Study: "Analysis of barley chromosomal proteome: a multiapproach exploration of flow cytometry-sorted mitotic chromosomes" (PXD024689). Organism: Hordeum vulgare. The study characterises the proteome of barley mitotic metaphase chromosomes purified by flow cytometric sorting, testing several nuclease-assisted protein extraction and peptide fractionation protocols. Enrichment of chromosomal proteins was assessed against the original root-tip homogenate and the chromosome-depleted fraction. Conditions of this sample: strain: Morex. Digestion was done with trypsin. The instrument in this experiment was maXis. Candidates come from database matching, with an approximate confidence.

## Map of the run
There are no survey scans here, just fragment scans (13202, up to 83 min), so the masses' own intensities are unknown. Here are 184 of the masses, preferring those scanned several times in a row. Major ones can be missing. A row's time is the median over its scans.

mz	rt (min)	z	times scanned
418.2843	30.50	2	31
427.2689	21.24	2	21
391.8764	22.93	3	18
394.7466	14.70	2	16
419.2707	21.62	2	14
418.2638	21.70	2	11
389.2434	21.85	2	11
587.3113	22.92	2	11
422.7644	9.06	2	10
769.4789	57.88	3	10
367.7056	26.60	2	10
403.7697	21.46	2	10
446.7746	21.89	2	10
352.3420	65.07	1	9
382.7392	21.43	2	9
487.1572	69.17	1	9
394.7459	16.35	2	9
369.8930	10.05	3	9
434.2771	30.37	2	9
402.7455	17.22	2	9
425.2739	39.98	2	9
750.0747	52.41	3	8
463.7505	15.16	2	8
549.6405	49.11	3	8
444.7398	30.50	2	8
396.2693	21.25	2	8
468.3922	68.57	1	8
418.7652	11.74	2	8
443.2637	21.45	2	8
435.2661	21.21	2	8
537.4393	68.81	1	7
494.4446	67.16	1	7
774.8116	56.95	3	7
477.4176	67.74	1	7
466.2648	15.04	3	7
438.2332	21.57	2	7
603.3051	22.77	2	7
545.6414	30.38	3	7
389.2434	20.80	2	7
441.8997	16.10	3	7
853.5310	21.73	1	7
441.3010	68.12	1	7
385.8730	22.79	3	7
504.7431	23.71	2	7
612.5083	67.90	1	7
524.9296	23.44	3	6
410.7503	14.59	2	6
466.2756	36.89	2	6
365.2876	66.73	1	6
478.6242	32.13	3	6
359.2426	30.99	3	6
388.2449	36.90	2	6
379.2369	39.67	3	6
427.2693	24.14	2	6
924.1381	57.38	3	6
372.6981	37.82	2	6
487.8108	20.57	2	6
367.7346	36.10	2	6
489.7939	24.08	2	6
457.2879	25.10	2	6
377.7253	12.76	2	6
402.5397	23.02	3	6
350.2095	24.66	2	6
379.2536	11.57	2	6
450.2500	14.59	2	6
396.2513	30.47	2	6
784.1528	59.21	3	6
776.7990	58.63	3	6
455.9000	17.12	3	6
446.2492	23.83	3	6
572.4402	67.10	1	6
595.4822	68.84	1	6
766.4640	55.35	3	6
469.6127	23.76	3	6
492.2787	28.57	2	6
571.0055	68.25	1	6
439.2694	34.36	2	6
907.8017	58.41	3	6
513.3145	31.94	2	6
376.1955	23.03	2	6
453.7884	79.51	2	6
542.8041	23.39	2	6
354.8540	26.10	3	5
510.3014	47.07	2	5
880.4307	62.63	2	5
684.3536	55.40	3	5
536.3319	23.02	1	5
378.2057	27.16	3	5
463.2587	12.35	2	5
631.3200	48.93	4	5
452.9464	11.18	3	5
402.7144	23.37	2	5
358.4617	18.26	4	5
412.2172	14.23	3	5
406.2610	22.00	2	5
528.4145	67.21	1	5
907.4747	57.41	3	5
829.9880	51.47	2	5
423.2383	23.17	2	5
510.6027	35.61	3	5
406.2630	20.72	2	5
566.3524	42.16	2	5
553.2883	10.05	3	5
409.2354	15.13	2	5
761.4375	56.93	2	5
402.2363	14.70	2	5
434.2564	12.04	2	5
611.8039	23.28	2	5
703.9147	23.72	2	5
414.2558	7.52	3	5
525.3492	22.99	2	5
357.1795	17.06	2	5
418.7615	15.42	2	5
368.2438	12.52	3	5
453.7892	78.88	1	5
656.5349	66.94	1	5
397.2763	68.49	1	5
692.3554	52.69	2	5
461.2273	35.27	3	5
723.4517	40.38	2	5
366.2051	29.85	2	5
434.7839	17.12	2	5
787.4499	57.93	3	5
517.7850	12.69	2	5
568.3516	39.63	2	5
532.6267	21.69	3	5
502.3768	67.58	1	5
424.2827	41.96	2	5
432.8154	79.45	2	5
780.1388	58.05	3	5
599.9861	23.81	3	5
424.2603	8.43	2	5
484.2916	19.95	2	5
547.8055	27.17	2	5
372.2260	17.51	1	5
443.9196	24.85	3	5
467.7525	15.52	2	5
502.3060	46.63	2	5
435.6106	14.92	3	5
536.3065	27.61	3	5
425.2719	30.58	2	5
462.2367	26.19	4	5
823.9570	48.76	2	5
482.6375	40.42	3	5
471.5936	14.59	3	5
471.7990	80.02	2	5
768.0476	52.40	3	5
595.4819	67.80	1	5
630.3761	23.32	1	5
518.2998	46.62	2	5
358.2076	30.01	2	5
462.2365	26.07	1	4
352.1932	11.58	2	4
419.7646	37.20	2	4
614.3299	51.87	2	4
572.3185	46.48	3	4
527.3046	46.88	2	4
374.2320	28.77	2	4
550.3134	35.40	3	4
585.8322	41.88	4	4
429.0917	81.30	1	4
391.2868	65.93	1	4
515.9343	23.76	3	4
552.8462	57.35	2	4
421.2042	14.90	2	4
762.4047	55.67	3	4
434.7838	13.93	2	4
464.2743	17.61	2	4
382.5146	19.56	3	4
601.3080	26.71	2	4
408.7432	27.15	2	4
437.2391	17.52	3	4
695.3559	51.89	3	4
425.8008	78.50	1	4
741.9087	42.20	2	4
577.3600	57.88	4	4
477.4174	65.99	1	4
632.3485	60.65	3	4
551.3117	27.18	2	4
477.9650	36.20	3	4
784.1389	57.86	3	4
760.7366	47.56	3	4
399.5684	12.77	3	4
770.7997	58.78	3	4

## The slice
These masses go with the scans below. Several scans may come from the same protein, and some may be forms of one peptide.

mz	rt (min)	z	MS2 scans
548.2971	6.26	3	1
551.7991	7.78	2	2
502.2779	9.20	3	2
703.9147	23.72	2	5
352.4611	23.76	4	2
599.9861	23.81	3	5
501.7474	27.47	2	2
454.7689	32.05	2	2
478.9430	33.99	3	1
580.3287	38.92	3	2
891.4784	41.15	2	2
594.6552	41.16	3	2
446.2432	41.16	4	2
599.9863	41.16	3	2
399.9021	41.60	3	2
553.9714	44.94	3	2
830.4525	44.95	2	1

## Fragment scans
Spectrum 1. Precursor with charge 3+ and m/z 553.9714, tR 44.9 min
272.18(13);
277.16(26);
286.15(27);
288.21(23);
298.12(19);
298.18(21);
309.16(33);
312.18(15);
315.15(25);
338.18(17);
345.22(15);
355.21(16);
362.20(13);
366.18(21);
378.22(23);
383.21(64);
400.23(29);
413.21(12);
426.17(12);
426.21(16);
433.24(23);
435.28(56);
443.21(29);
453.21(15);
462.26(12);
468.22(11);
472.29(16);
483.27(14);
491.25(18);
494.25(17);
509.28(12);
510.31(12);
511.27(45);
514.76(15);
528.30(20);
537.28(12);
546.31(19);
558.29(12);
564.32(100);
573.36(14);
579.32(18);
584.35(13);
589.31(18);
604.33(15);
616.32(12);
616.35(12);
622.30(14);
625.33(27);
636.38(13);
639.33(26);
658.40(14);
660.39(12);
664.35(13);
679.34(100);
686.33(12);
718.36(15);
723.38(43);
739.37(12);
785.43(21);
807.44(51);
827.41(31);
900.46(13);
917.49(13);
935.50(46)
Putative peptide: TLPVWQQKDEFLR (secure, 99%)
From: RNA helicase (LOC123448799, A0A8I6XQD1)
Explained peaks: y2 = 288.21, y3 = 435.28, y4 = 564.32, y5 = 679.34, y6 = 807.44, y7 = 935.50, y9²⁺ = 625.33, y11²⁺ = 723.38, y4-H2O = 546.31, y7-H2O = 917.49, y9-H2O²⁺ = 616.32, PVW internal = 383.21, WQQ internal = 443.21, PVWQ internal = 511.27, PVWQQ internal = 639.33

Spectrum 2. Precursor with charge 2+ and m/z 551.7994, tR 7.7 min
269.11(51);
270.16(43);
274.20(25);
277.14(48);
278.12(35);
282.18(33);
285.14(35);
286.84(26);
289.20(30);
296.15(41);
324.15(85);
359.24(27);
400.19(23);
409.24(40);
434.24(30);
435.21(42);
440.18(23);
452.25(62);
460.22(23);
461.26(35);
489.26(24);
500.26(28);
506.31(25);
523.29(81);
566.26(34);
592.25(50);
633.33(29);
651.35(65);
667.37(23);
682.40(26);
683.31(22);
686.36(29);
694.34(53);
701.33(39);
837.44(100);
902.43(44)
Putative peptide: KHWQNYVK (probable, 95%)
From: 60S ribosomal protein L13 (F2DVU2)
Explained peaks: y3 = 409.24, y4 = 523.29, y5 = 651.35, y6 = 837.44, b3 = 452.25, b5 = 694.34, b3-NH3 = 435.21, WQNY internal = 592.25

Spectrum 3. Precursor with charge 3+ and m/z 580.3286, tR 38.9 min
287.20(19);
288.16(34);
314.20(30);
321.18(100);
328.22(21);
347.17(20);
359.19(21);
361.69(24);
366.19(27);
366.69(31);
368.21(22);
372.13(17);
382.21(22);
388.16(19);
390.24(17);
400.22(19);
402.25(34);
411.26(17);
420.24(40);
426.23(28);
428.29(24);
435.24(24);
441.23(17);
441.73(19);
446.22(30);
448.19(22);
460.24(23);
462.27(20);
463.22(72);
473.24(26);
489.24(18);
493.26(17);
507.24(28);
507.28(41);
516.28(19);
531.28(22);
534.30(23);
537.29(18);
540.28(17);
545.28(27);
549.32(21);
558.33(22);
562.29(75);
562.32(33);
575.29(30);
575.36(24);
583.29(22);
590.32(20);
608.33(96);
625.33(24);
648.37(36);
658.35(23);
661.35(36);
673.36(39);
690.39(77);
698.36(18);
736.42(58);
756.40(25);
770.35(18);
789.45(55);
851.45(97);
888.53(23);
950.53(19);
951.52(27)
Putative peptide: KVSLFDVVDKTSVSSK (secure, 99%)
From: RNA helicase (LOC123448799, A0A8I6XQD1)
Explained peaks: y3 = 321.18, y4 = 420.24, y5 = 507.28, y6 = 608.33, y7 = 736.42, y8 = 851.45, y8²⁺ = 426.23, y9 = 950.53, y14²⁺ = 756.40, b4 = 428.29, b5 = 575.36, b6 = 690.39, b7 = 789.45, b8 = 888.53, y6-H2O = 590.32, y10-H2O²⁺ = 516.28, b4-NH3 = 411.26, b5-NH3 = 558.33, b6-NH3 = 673.36, a3 = 287.20, TSV internal = 288.16, SLFD internal = 463.22

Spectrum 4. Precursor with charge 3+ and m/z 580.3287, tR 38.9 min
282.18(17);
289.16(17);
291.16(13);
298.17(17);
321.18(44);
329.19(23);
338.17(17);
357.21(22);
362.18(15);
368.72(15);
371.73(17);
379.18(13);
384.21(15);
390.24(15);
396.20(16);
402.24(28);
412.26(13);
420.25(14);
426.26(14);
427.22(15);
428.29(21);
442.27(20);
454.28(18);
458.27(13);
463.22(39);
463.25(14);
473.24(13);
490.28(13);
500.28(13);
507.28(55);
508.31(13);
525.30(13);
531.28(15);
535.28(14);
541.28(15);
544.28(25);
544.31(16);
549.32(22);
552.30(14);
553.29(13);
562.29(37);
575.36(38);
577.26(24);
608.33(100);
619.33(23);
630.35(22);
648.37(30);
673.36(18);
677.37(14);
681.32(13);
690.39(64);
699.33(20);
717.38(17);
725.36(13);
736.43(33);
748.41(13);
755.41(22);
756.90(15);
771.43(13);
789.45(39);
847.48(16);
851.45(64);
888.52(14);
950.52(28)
Same precursor as scan 3 and at about the same time. The peaks in common include that scan's b8, y3, y4, y5, y6, y7, y8 and y9.
Putative peptide: KVSLFDVVDKTSVSSK (secure, 99%)
From: RNA helicase (LOC123448799, A0A8I6XQD1)
Explained peaks: y3 = 321.18, y4 = 420.25, y5 = 507.28, y6 = 608.33, y7 = 736.43, y7²⁺ = 368.72, y8 = 851.45, y9 = 950.52, y10²⁺ = 525.30, b4 = 428.29, b5 = 575.36, b6 = 690.39, b7 = 789.45, b8 = 888.52, y4-H2O = 402.24, b3-NH3 = 298.17, b6-NH3 = 673.36, FDV internal = 362.18, SLFD internal = 463.22

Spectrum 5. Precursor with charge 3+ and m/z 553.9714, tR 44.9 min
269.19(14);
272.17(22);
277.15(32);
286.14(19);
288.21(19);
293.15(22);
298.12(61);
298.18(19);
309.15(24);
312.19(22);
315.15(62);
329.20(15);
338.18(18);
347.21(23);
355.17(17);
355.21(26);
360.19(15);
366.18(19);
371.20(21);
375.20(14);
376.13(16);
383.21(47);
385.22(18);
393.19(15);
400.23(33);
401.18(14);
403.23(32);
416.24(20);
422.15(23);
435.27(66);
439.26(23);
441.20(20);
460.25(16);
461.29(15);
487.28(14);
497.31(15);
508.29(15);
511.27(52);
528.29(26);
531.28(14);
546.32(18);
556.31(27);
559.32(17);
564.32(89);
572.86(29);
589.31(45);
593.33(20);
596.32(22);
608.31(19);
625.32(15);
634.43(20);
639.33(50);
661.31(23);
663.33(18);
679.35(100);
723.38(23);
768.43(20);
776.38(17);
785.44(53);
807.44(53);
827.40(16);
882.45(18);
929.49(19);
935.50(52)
The same precursor as scan 1 and at about the same time. The peaks in common include that scan's y2, y3, y4, y5, y6, y7, y9²⁺ and y11²⁺.
Putative peptide: TLPVWQQKDEFLR (secure, 99%)
From: RNA helicase (LOC123448799, A0A8I6XQD1)
Explained peaks: y2 = 288.21, y3 = 435.27, y4 = 564.32, y5 = 679.35, y6 = 807.44, y7 = 935.50, y9²⁺ = 625.32, y11²⁺ = 723.38, b3 = 312.19, PVW internal = 383.21, PVWQ internal = 511.27, PVWQQ internal = 639.33

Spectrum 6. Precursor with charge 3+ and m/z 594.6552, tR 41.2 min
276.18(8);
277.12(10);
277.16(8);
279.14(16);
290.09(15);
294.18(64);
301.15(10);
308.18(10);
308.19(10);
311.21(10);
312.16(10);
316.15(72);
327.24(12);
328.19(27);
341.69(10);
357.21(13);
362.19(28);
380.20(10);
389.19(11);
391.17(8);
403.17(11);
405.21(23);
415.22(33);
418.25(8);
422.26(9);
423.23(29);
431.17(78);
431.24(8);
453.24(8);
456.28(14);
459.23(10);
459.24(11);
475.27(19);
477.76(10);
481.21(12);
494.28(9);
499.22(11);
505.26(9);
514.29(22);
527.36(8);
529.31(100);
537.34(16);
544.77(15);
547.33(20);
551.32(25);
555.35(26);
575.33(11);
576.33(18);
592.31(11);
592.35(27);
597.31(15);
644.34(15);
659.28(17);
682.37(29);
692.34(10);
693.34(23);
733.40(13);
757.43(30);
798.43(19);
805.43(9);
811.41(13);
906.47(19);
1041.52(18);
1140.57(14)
Putative peptide: SVEVVKVTEEMKEFK (secure, 99%)
From: 60S ribosomal protein L13 (F2DVU2)
Explained peaks: y2 = 294.18, y3 = 423.23, y4 = 551.32, y5 = 682.37, y5²⁺ = 341.69, y6 = 811.41, y9 = 1140.57, y13²⁺ = 798.43, b3 = 316.15, b4 = 415.22, b5 = 514.29, y2-NH3 = 277.16, b9-NH3²⁺ = 477.76, VVK internal = 327.24, VEV internal = 328.19, EVVK internal = 456.28

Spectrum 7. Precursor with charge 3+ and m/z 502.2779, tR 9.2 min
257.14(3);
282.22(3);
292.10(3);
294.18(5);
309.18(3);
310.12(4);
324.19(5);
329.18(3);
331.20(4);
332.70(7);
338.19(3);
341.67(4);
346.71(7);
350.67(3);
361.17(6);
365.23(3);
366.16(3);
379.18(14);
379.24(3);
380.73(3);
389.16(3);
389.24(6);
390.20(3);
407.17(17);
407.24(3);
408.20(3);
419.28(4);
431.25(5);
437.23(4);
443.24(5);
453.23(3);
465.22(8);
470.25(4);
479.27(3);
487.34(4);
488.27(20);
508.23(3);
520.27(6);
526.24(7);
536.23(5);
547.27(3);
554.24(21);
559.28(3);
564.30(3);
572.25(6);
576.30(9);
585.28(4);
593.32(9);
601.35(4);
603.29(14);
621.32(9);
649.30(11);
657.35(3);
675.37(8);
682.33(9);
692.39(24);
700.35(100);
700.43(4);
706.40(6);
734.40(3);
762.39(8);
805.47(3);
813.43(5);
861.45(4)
Putative peptide: VKHNNVIPN(+0.98)GHFK (secure, 99%)
From: 60S ribosomal protein L13 (F2DVU2)
Explained peaks: y2 = 294.18, y3 = 431.25, y4 = 488.27, y5 = 603.29, y6 = 700.35, y7 = 813.43, b3 = 365.23, b4 = 479.27, b5 = 593.32, b6 = 692.39, b7 = 805.47, y4-H2O = 470.25, b5-NH3 = 576.30, b6-NH3 = 675.37, b6-NH3²⁺ = 338.19, N(+0.98)GH internal = 310.12, PN(+0.98)GH internal = 407.17, HNNV internal = 465.22, PN(+0.98)GHF internal = 554.24

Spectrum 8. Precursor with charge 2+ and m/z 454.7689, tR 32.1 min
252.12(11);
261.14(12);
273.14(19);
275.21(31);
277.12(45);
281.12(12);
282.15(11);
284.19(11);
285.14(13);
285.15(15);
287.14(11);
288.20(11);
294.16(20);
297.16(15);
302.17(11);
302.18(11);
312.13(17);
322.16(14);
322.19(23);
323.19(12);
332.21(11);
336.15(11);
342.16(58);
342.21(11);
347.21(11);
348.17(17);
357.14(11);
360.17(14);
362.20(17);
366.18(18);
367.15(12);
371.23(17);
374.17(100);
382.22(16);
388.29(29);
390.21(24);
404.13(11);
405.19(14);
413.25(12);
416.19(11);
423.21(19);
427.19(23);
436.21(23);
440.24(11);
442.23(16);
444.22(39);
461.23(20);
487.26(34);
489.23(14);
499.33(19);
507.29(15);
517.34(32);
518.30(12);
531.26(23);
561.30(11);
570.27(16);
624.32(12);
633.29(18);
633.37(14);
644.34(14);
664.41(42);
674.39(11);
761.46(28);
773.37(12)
Putative peptide: FPFELKK (probable, 90%)
From: Predicted protein (LOC123407531, F2E3J0)
Explained peaks: y2 = 275.21, y3 = 388.29, y4 = 517.34, y5 = 664.41, y6 = 761.46, y4-H2O = 499.33

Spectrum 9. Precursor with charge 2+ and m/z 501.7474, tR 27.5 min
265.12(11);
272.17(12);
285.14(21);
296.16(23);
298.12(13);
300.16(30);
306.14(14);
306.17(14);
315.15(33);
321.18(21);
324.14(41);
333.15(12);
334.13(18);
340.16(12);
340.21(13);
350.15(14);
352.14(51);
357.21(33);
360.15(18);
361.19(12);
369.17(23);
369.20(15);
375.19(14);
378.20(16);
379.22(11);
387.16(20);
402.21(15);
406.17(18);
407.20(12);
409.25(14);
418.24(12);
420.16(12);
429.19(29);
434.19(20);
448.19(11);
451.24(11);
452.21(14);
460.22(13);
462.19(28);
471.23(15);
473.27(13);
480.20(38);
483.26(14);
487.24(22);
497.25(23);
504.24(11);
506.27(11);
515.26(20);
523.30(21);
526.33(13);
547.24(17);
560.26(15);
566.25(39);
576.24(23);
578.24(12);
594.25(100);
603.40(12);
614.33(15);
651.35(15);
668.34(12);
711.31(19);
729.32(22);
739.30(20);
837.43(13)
Compared with scan 2, the neutral mass is about 100.10 Da lighter. The peaks in common include that scan's y3, y4, y5 and y6. Shifted by that mass: that scan's b3 to 352.14 (b2 here), b5 to 594.25 (b4 here).
Putative peptide: (+27.99)-HWQNYVK (probable, 90%)
From: 60S ribosomal protein L13 (F2DVU2)
Explained peaks: y3 = 409.25, y4 = 523.30, y5 = 651.35, y6 = 837.43, b2 = 352.14, b3 = 480.20, b4 = 594.25, y4-NH3 = 506.27, b2-H2O = 334.13, b3-H2O = 462.19, b4-H2O = 576.24, b5-H2O = 739.30, a2 = 324.14, a3 = 452.21, a4 = 566.25, QNY internal = 406.17, WQN internal = 429.19

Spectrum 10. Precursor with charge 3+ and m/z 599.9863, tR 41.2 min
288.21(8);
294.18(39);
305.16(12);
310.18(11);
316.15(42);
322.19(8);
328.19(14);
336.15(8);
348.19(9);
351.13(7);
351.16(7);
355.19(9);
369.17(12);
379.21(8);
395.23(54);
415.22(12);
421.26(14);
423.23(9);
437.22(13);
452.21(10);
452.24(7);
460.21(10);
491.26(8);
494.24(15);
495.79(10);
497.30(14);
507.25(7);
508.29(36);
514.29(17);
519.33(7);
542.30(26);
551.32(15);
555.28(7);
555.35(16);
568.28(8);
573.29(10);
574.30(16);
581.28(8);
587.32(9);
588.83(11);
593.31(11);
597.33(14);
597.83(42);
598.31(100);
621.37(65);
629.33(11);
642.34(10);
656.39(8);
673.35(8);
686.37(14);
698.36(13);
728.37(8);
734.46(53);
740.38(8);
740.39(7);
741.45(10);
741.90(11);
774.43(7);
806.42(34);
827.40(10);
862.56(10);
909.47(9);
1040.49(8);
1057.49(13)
Against scan 6, this peptide measures about 15.99 Da heavier. The peaks in common include that scan's b3, b4, b5, y2, y3 and y4. Shifted by that mass, divided by the ion's charge: that scan's y5 to 698.36, y6 to 827.40, y13²⁺ to 806.42.
Putative peptide: SVEVVKVTEEM(+15.99)KEFK (secure, 99%)
From: 60S ribosomal protein L13 (F2DVU2)
Explained peaks: y2 = 294.18, y3 = 423.23, y4 = 551.32, y5 = 698.36, y6 = 827.40, y8 = 1057.49, y12²⁺ = 741.90, y13²⁺ = 806.42, b3 = 316.15, b4 = 415.22, b5 = 514.29, b7 = 741.45, y13-CH4SO²⁺ = 774.43, VEV-H2O internal = 310.18, VEV internal = 328.19

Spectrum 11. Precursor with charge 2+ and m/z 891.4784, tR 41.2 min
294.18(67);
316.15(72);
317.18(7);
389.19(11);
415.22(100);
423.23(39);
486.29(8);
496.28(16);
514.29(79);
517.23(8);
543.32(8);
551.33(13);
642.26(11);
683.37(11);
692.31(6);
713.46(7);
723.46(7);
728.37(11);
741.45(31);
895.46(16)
Same neutral mass as scan 6, at another charge and at about the same time. Shared peaks include that scan's b3, b4, b5, y2, y3 and y4.
Putative peptide: SVEVVKVTEEMKEFK (secure, 99%)
From: 60S ribosomal protein L13 (F2DVU2)
Explained peaks: y2 = 294.18, y3 = 423.23, y4 = 551.33, b3 = 316.15, b4 = 415.22, b5 = 514.29, b7 = 741.45, b5-H2O = 496.28, a7 = 713.46

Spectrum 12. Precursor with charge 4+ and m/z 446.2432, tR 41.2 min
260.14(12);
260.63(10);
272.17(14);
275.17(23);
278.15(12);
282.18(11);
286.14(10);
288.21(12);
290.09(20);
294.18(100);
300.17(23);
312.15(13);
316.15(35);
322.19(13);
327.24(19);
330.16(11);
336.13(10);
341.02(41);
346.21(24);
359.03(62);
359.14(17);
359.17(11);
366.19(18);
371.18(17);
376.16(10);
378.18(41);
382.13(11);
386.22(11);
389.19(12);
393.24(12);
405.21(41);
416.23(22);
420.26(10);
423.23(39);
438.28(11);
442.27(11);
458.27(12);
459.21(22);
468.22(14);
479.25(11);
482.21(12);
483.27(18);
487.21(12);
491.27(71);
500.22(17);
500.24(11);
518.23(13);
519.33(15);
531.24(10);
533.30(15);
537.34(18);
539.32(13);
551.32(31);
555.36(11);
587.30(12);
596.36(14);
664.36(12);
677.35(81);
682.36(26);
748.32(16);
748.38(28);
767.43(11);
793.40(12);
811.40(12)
Same neutral mass as scan 6, at another charge and at about the same time. Shared peaks include scan 6's b3, y2, y3, y4, y5 and y6.
Putative peptide: SVEVVKVTEEMKEFK (probable, 90%)
From: 60S ribosomal protein L13 (F2DVU2)
Explained peaks: y2 = 294.18, y3 = 423.23, y4 = 551.32, y5 = 682.36, y6 = 811.40, b3 = 316.15, y3-H2O = 405.21, y5-H2O = 664.36, y6-H2O = 793.40, VVK internal = 327.24, EMK-H2O internal = 371.18, EMK internal = 389.19, KVTE internal = 458.27, VTEE internal = 459.21, EEMK internal = 518.23

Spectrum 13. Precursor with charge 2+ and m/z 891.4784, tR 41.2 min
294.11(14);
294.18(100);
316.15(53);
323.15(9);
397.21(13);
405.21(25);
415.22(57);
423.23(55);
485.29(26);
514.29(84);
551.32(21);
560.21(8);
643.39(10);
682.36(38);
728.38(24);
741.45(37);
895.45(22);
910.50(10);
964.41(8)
Same precursor as scan 11 and at about the same time. Recurring here: scan 11's b3, b4, b5, b7, y2, y3 and y4.
Putative peptide: SVEVVKVTEEMKEFK (secure, 99%)
From: 60S ribosomal protein L13 (F2DVU2)
Explained peaks: y2 = 294.18, y3 = 423.23, y4 = 551.32, y5 = 682.36, b3 = 316.15, b4 = 415.22, b5 = 514.29, b7 = 741.45, y3-H2O = 405.21, b4-H2O = 397.21

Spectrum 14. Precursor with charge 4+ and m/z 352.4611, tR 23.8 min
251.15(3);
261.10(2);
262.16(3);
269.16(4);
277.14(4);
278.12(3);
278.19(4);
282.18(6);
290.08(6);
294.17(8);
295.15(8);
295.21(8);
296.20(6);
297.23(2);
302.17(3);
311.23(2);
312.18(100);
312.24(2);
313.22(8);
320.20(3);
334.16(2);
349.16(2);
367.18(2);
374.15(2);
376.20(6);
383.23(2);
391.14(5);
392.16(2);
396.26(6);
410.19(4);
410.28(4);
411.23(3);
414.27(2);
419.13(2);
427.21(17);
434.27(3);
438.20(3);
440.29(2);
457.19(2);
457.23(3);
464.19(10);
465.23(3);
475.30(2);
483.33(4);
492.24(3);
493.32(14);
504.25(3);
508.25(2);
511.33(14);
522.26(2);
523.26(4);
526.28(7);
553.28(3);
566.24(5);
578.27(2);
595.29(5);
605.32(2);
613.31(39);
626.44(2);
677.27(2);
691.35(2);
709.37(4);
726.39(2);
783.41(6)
Putative peptide: KLAPTIGISVDHR (secure, 99%)
From: 60S ribosomal protein L13 (F2DVU2)
Explained peaks: y2 = 312.18, y3 = 427.21, y4 = 526.28, y5 = 613.31, y6 = 726.39, y7 = 783.41, b3 = 313.22, b4 = 410.28, b5 = 511.33, y2-H2O = 294.17, y2-NH3 = 295.15, y5-H2O = 595.29, y6-NH3 = 709.37, b3-H2O = 295.21, b3-NH3 = 296.20, b5-H2O = 493.32, a5 = 483.33, LAP internal = 282.18, LAPT internal = 383.23

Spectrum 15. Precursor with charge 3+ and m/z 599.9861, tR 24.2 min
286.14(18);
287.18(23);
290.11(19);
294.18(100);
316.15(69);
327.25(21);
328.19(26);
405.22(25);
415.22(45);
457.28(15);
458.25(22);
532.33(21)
Same precursor as scan 10, but 17 min earlier. Shared peaks include that scan's b3, b4 and y2.
Putative peptide: SVEVVKVTEEM(+15.99)KEFK (uncertain, 60%); alternatively none of these (uncertain, 40%)
From: 60S ribosomal protein L13 (F2DVU2), if the peptide is right
Explained peaks: y2 = 294.18, b3 = 316.15, b4 = 415.22, y3-H2O = 405.22, VEV internal = 328.19

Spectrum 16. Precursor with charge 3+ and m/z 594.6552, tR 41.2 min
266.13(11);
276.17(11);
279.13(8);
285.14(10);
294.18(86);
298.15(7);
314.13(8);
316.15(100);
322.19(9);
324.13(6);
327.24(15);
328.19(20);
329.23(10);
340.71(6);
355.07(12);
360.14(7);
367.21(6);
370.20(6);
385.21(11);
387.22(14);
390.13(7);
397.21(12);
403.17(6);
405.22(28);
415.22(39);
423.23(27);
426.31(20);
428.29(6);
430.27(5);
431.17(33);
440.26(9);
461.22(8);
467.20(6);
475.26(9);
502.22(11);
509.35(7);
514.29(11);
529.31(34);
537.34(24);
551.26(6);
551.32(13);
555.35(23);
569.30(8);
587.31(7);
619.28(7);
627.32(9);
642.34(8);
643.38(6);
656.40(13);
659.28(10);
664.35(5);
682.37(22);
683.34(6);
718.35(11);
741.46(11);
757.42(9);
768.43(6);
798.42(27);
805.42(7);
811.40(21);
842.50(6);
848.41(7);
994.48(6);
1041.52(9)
Same precursor as scan 6 and at about the same time. The peaks in common include scan 6's b4, b5, y2, y3, y4, y5, y6 and y13²⁺.
Putative peptide: SVEVVKVTEEMKEFK (secure, 99%)
From: 60S ribosomal protein L13 (F2DVU2)
Explained peaks: y2 = 294.18, y3 = 423.23, y4 = 551.32, y5 = 682.37, y6 = 811.40, y8 = 1041.52, y13²⁺ = 798.42, b3 = 316.15, b4 = 415.22, b5 = 514.29, b7 = 741.46, b8 = 842.50, y2-H2O = 276.17, y3-H2O = 405.22, y5-H2O = 664.35, b3-H2O = 298.15, b4-H2O = 397.21, VVK internal = 327.24, VEV internal = 328.19, TEE internal = 360.14, EEM internal = 390.13, VVKV internal = 426.31, VKVT internal = 428.29

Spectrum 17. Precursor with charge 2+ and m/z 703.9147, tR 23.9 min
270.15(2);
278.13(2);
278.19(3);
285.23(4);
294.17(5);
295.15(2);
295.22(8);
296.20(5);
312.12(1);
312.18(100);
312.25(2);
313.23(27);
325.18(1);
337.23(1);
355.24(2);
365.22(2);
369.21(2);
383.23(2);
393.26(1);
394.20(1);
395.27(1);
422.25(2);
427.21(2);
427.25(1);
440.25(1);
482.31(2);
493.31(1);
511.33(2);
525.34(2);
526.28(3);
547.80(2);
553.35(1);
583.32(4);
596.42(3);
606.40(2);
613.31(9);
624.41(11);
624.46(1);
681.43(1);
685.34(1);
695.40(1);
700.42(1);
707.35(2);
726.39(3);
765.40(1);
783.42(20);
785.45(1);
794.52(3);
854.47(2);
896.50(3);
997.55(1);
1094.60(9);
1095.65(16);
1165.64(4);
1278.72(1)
Same neutral mass as scan 14, in a different charge state and at about the same time. The peaks in common include that scan's b3, b5, y2, y3, y4, y5, y6 and y7.
Putative peptide: KLAPTIGISVDHR (secure, 99%)
From: 60S ribosomal protein L13 (F2DVU2)
Explained peaks: y2 = 312.18, y3 = 427.21, y4 = 526.28, y5 = 613.31, y6 = 726.39, y7 = 783.42, y8 = 896.50, y9 = 997.55, y10 = 1094.60, y10²⁺ = 547.80, y11 = 1165.64, y11²⁺ = 583.32, y12 = 1278.72, b3 = 313.23, b5 = 511.33, b6 = 624.41, b7 = 681.43, b8 = 794.52, b11 = 1095.65, y2-NH3 = 295.15, y7-H2O = 765.40, b3-H2O = 295.22, b3-NH3 = 296.20, b4-NH3 = 393.26, b5-H2O = 493.31, b6-H2O = 606.40, a3 = 285.23, a6 = 596.42, p-NH3²⁺ = 695.40, APT internal = 270.15, PTIG internal = 369.21, LAPT internal = 383.23

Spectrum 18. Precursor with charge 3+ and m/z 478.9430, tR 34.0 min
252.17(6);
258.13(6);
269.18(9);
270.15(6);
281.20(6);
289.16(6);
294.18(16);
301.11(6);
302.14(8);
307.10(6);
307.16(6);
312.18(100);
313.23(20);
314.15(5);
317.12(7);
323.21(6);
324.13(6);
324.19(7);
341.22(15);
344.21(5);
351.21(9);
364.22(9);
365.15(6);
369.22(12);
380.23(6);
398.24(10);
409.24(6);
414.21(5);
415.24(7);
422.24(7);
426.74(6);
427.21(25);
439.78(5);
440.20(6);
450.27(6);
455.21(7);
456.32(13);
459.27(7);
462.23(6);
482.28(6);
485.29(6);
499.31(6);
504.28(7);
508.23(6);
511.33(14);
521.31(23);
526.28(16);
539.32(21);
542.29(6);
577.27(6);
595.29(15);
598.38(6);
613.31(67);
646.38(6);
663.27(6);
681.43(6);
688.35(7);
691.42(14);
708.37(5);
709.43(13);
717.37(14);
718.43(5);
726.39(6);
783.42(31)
Against scan 14, this peptide measures about 27.99 Da heavier. Shared peaks include that scan's y2, y3, y4, y5, y6 and y7. Shifted by that mass: scan 14's b3 to 341.22, b5 to 539.32.
Putative peptide: (+27.99)-KLAPTIGISVDHR (probable, 85%); alternatively none of these (outside chance, 15%)
From: 60S ribosomal protein L13 (F2DVU2)
Explained peaks: y2 = 312.18, y3 = 427.21, y4 = 526.28, y5 = 613.31, y5²⁺ = 307.16, y6 = 726.39, y7 = 783.42, b3 = 341.22, b5 = 539.32, b7 = 709.43, b2-H2O = 252.17, b3-H2O = 323.21, b3-NH3 = 324.19, b5-H2O = 521.31, b7-H2O = 691.42, a3 = 313.23, a5 = 511.33, APT internal = 270.15, SVD internal = 302.14, PTIG internal = 369.22

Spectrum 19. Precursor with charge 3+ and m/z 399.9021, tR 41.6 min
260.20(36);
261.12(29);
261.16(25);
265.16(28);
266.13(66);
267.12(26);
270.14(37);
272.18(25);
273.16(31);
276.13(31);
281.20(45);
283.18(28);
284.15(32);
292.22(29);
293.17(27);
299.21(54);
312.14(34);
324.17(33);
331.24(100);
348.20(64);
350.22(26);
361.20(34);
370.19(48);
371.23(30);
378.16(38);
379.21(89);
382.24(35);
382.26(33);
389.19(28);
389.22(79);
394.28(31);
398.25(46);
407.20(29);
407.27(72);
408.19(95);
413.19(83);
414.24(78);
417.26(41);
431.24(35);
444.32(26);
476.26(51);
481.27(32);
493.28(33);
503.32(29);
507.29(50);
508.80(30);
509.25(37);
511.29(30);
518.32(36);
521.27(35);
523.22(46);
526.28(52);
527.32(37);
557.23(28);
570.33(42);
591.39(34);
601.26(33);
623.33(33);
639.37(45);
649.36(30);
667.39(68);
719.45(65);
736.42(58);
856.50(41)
Putative peptide: MPLHQFLLAK (probable, 90%)
From: Ribosome biogenesis protein WDR12 homolog (LOC123425422, A0A8I6WBD7)
Explained peaks: y3 = 331.24, y4 = 444.32, y5 = 591.39, y6 = 719.45, y7 = 856.50
Probably mixed in: LGKIDPYFLK (3+, m/z 398.57): y2 = 260.20, b3 = 299.21, y3 = 407.27, b5 = 527.32, y4 = 570.33, y5 = 667.39

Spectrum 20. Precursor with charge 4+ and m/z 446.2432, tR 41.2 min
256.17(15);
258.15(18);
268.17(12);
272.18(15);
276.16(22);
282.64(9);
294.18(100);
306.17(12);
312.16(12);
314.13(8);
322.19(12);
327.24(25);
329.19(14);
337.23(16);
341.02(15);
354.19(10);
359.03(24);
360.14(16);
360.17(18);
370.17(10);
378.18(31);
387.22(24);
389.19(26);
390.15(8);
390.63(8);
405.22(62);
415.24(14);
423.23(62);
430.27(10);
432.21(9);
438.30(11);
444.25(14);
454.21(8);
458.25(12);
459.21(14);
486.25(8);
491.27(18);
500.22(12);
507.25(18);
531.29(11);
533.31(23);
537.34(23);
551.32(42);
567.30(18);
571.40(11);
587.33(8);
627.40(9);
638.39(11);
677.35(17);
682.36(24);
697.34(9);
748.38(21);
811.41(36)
Same precursor as scan 12 and at about the same time. Recurring here: that scan's y2, y3, y4, y5 and y6.
Putative peptide: SVEVVKVTEEMKEFK (probable, 90%)
From: 60S ribosomal protein L13 (F2DVU2)
Explained peaks: y2 = 294.18, y3 = 423.23, y4 = 551.32, y4²⁺ = 276.16, y5 = 682.36, y6 = 811.41, y3-H2O = 405.22, y4-H2O = 533.31, VVK internal = 327.24, TEE internal = 360.14, EMK internal = 389.19, VTEE internal = 459.21

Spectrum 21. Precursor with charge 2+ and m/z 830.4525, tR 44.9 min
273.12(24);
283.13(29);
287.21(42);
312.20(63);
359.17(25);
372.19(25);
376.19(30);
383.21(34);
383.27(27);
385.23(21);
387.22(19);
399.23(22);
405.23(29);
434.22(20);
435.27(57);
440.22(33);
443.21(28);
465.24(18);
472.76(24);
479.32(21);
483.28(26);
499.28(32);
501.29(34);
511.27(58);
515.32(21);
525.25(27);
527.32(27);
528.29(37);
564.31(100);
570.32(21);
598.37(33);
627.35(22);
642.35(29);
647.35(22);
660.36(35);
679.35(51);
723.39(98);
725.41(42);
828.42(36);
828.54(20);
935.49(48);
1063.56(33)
Same neutral mass as scan 1, in a different charge state and at about the same time. The peaks in common include that scan's y3, y4, y5, y7 and y11²⁺.
Putative peptide: TLPVWQQKDEFLR (secure, 99%)
From: RNA helicase (LOC123448799, A0A8I6XQD1)
Explained peaks: y3 = 435.27, y4 = 564.31, y5 = 679.35, y7 = 935.49, y8 = 1063.56, y11²⁺ = 723.39, b3 = 312.20, b6 = 725.41, PVW internal = 383.21, WQQ internal = 443.21, PVWQ internal = 511.27

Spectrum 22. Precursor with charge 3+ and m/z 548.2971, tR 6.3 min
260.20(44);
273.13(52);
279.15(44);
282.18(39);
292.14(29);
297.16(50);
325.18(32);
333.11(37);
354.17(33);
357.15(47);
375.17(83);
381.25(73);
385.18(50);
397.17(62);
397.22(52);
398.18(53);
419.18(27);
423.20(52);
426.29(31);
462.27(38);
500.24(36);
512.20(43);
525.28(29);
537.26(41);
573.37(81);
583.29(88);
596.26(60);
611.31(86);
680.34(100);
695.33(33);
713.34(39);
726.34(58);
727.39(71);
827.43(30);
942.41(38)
Putative peptide: unknown

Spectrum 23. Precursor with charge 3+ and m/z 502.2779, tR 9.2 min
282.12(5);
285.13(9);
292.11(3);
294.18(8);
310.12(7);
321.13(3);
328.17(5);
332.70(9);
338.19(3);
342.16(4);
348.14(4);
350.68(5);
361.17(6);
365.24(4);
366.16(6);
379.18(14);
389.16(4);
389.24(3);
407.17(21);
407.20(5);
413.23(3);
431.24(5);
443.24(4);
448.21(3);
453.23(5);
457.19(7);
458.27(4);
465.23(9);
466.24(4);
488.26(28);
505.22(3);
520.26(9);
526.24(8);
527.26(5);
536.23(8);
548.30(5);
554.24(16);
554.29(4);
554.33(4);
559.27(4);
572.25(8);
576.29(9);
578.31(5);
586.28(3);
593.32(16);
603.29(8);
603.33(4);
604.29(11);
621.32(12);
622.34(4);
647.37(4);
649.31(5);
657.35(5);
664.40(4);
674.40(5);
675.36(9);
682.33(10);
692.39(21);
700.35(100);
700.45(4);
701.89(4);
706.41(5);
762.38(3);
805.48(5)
The same precursor as scan 7 and at about the same time. Shared peaks include scan 7's b5, b6, b7, y2, y3, y4, y5 and y6.
Putative peptide: VKHNNVIPN(+0.98)GHFK (probable, 90%)
From: 60S ribosomal protein L13 (F2DVU2)
Explained peaks: y2 = 294.18, y3 = 431.24, y4 = 488.26, y5 = 603.29, y6 = 700.35, y6²⁺ = 350.68, b3 = 365.24, b5 = 593.32, b6 = 692.39, b7 = 805.48, y3-H2O = 413.23, y6-NH3²⁺ = 342.16, b5-NH3 = 576.29, b6-NH3 = 675.36, b6-NH3²⁺ = 338.19, a6 = 664.40, HF internal = 285.13, N(+0.98)GH internal = 310.12, HNN internal = 366.16, PN(+0.98)GH internal = 407.17, N(+0.98)GHF internal = 457.19, PN(+0.98)GHF internal = 554.24

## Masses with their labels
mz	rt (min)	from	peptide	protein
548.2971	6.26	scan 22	not assigned	-
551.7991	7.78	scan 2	KHWQNYVK	60S ribosomal protein L13 (F2DVU2)
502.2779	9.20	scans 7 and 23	VKHNNVIPN(+0.98)GHFK	60S ribosomal protein L13 (F2DVU2)
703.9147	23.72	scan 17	KLAPTIGISVDHR	60S ribosomal protein L13 (F2DVU2)
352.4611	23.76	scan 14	KLAPTIGISVDHR	60S ribosomal protein L13 (F2DVU2)
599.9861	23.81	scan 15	SVEVVKVTEEM(+15.99)KEFK (uncertain)	60S ribosomal protein L13 (F2DVU2), if the peptide is right
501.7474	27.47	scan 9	(+27.99)-HWQNYVK	60S ribosomal protein L13 (F2DVU2)
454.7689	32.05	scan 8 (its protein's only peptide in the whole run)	FPFELKK	Predicted protein (F2E3J0) (rests on one peptide)
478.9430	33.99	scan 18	(+27.99)-KLAPTIGISVDHR	60S ribosomal protein L13 (F2DVU2)
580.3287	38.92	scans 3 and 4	KVSLFDVVDKTSVSSK	RNA helicase (A0A8I6XQD1)
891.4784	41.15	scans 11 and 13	SVEVVKVTEEMKEFK	60S ribosomal protein L13 (F2DVU2)
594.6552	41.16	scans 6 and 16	SVEVVKVTEEMKEFK	60S ribosomal protein L13 (F2DVU2)
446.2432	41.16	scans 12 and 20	SVEVVKVTEEMKEFK	60S ribosomal protein L13 (F2DVU2)
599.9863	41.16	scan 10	SVEVVKVTEEM(+15.99)KEFK	60S ribosomal protein L13 (F2DVU2)
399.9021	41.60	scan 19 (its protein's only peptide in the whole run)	MPLHQFLLAK	Ribosome biogenesis protein WDR12 homolog (A0A8I6WBD7) (rests on one peptide)
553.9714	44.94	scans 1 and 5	TLPVWQQKDEFLR	RNA helicase (A0A8I6XQD1)
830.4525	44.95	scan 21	TLPVWQQKDEFLR	RNA helicase (A0A8I6XQD1)

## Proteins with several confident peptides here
- Scans 1, 3, 4, 5 and 21: 2 peptides of RNA helicase (LOC123448799, A0A8I6XQD1). These scans cover residues 8-23 and 63-75 of its 721 residues.
- Scans 2, 6, 7, 9, 10, 11, 12, 13, 14, 16, 17, 18, 20 and 23: 5 peptides of 60S ribosomal protein L13 (F2DVU2). These scans cover residues 2-22, 88-100 and 163-177 of its 208 residues. Scan 15 may belong here too.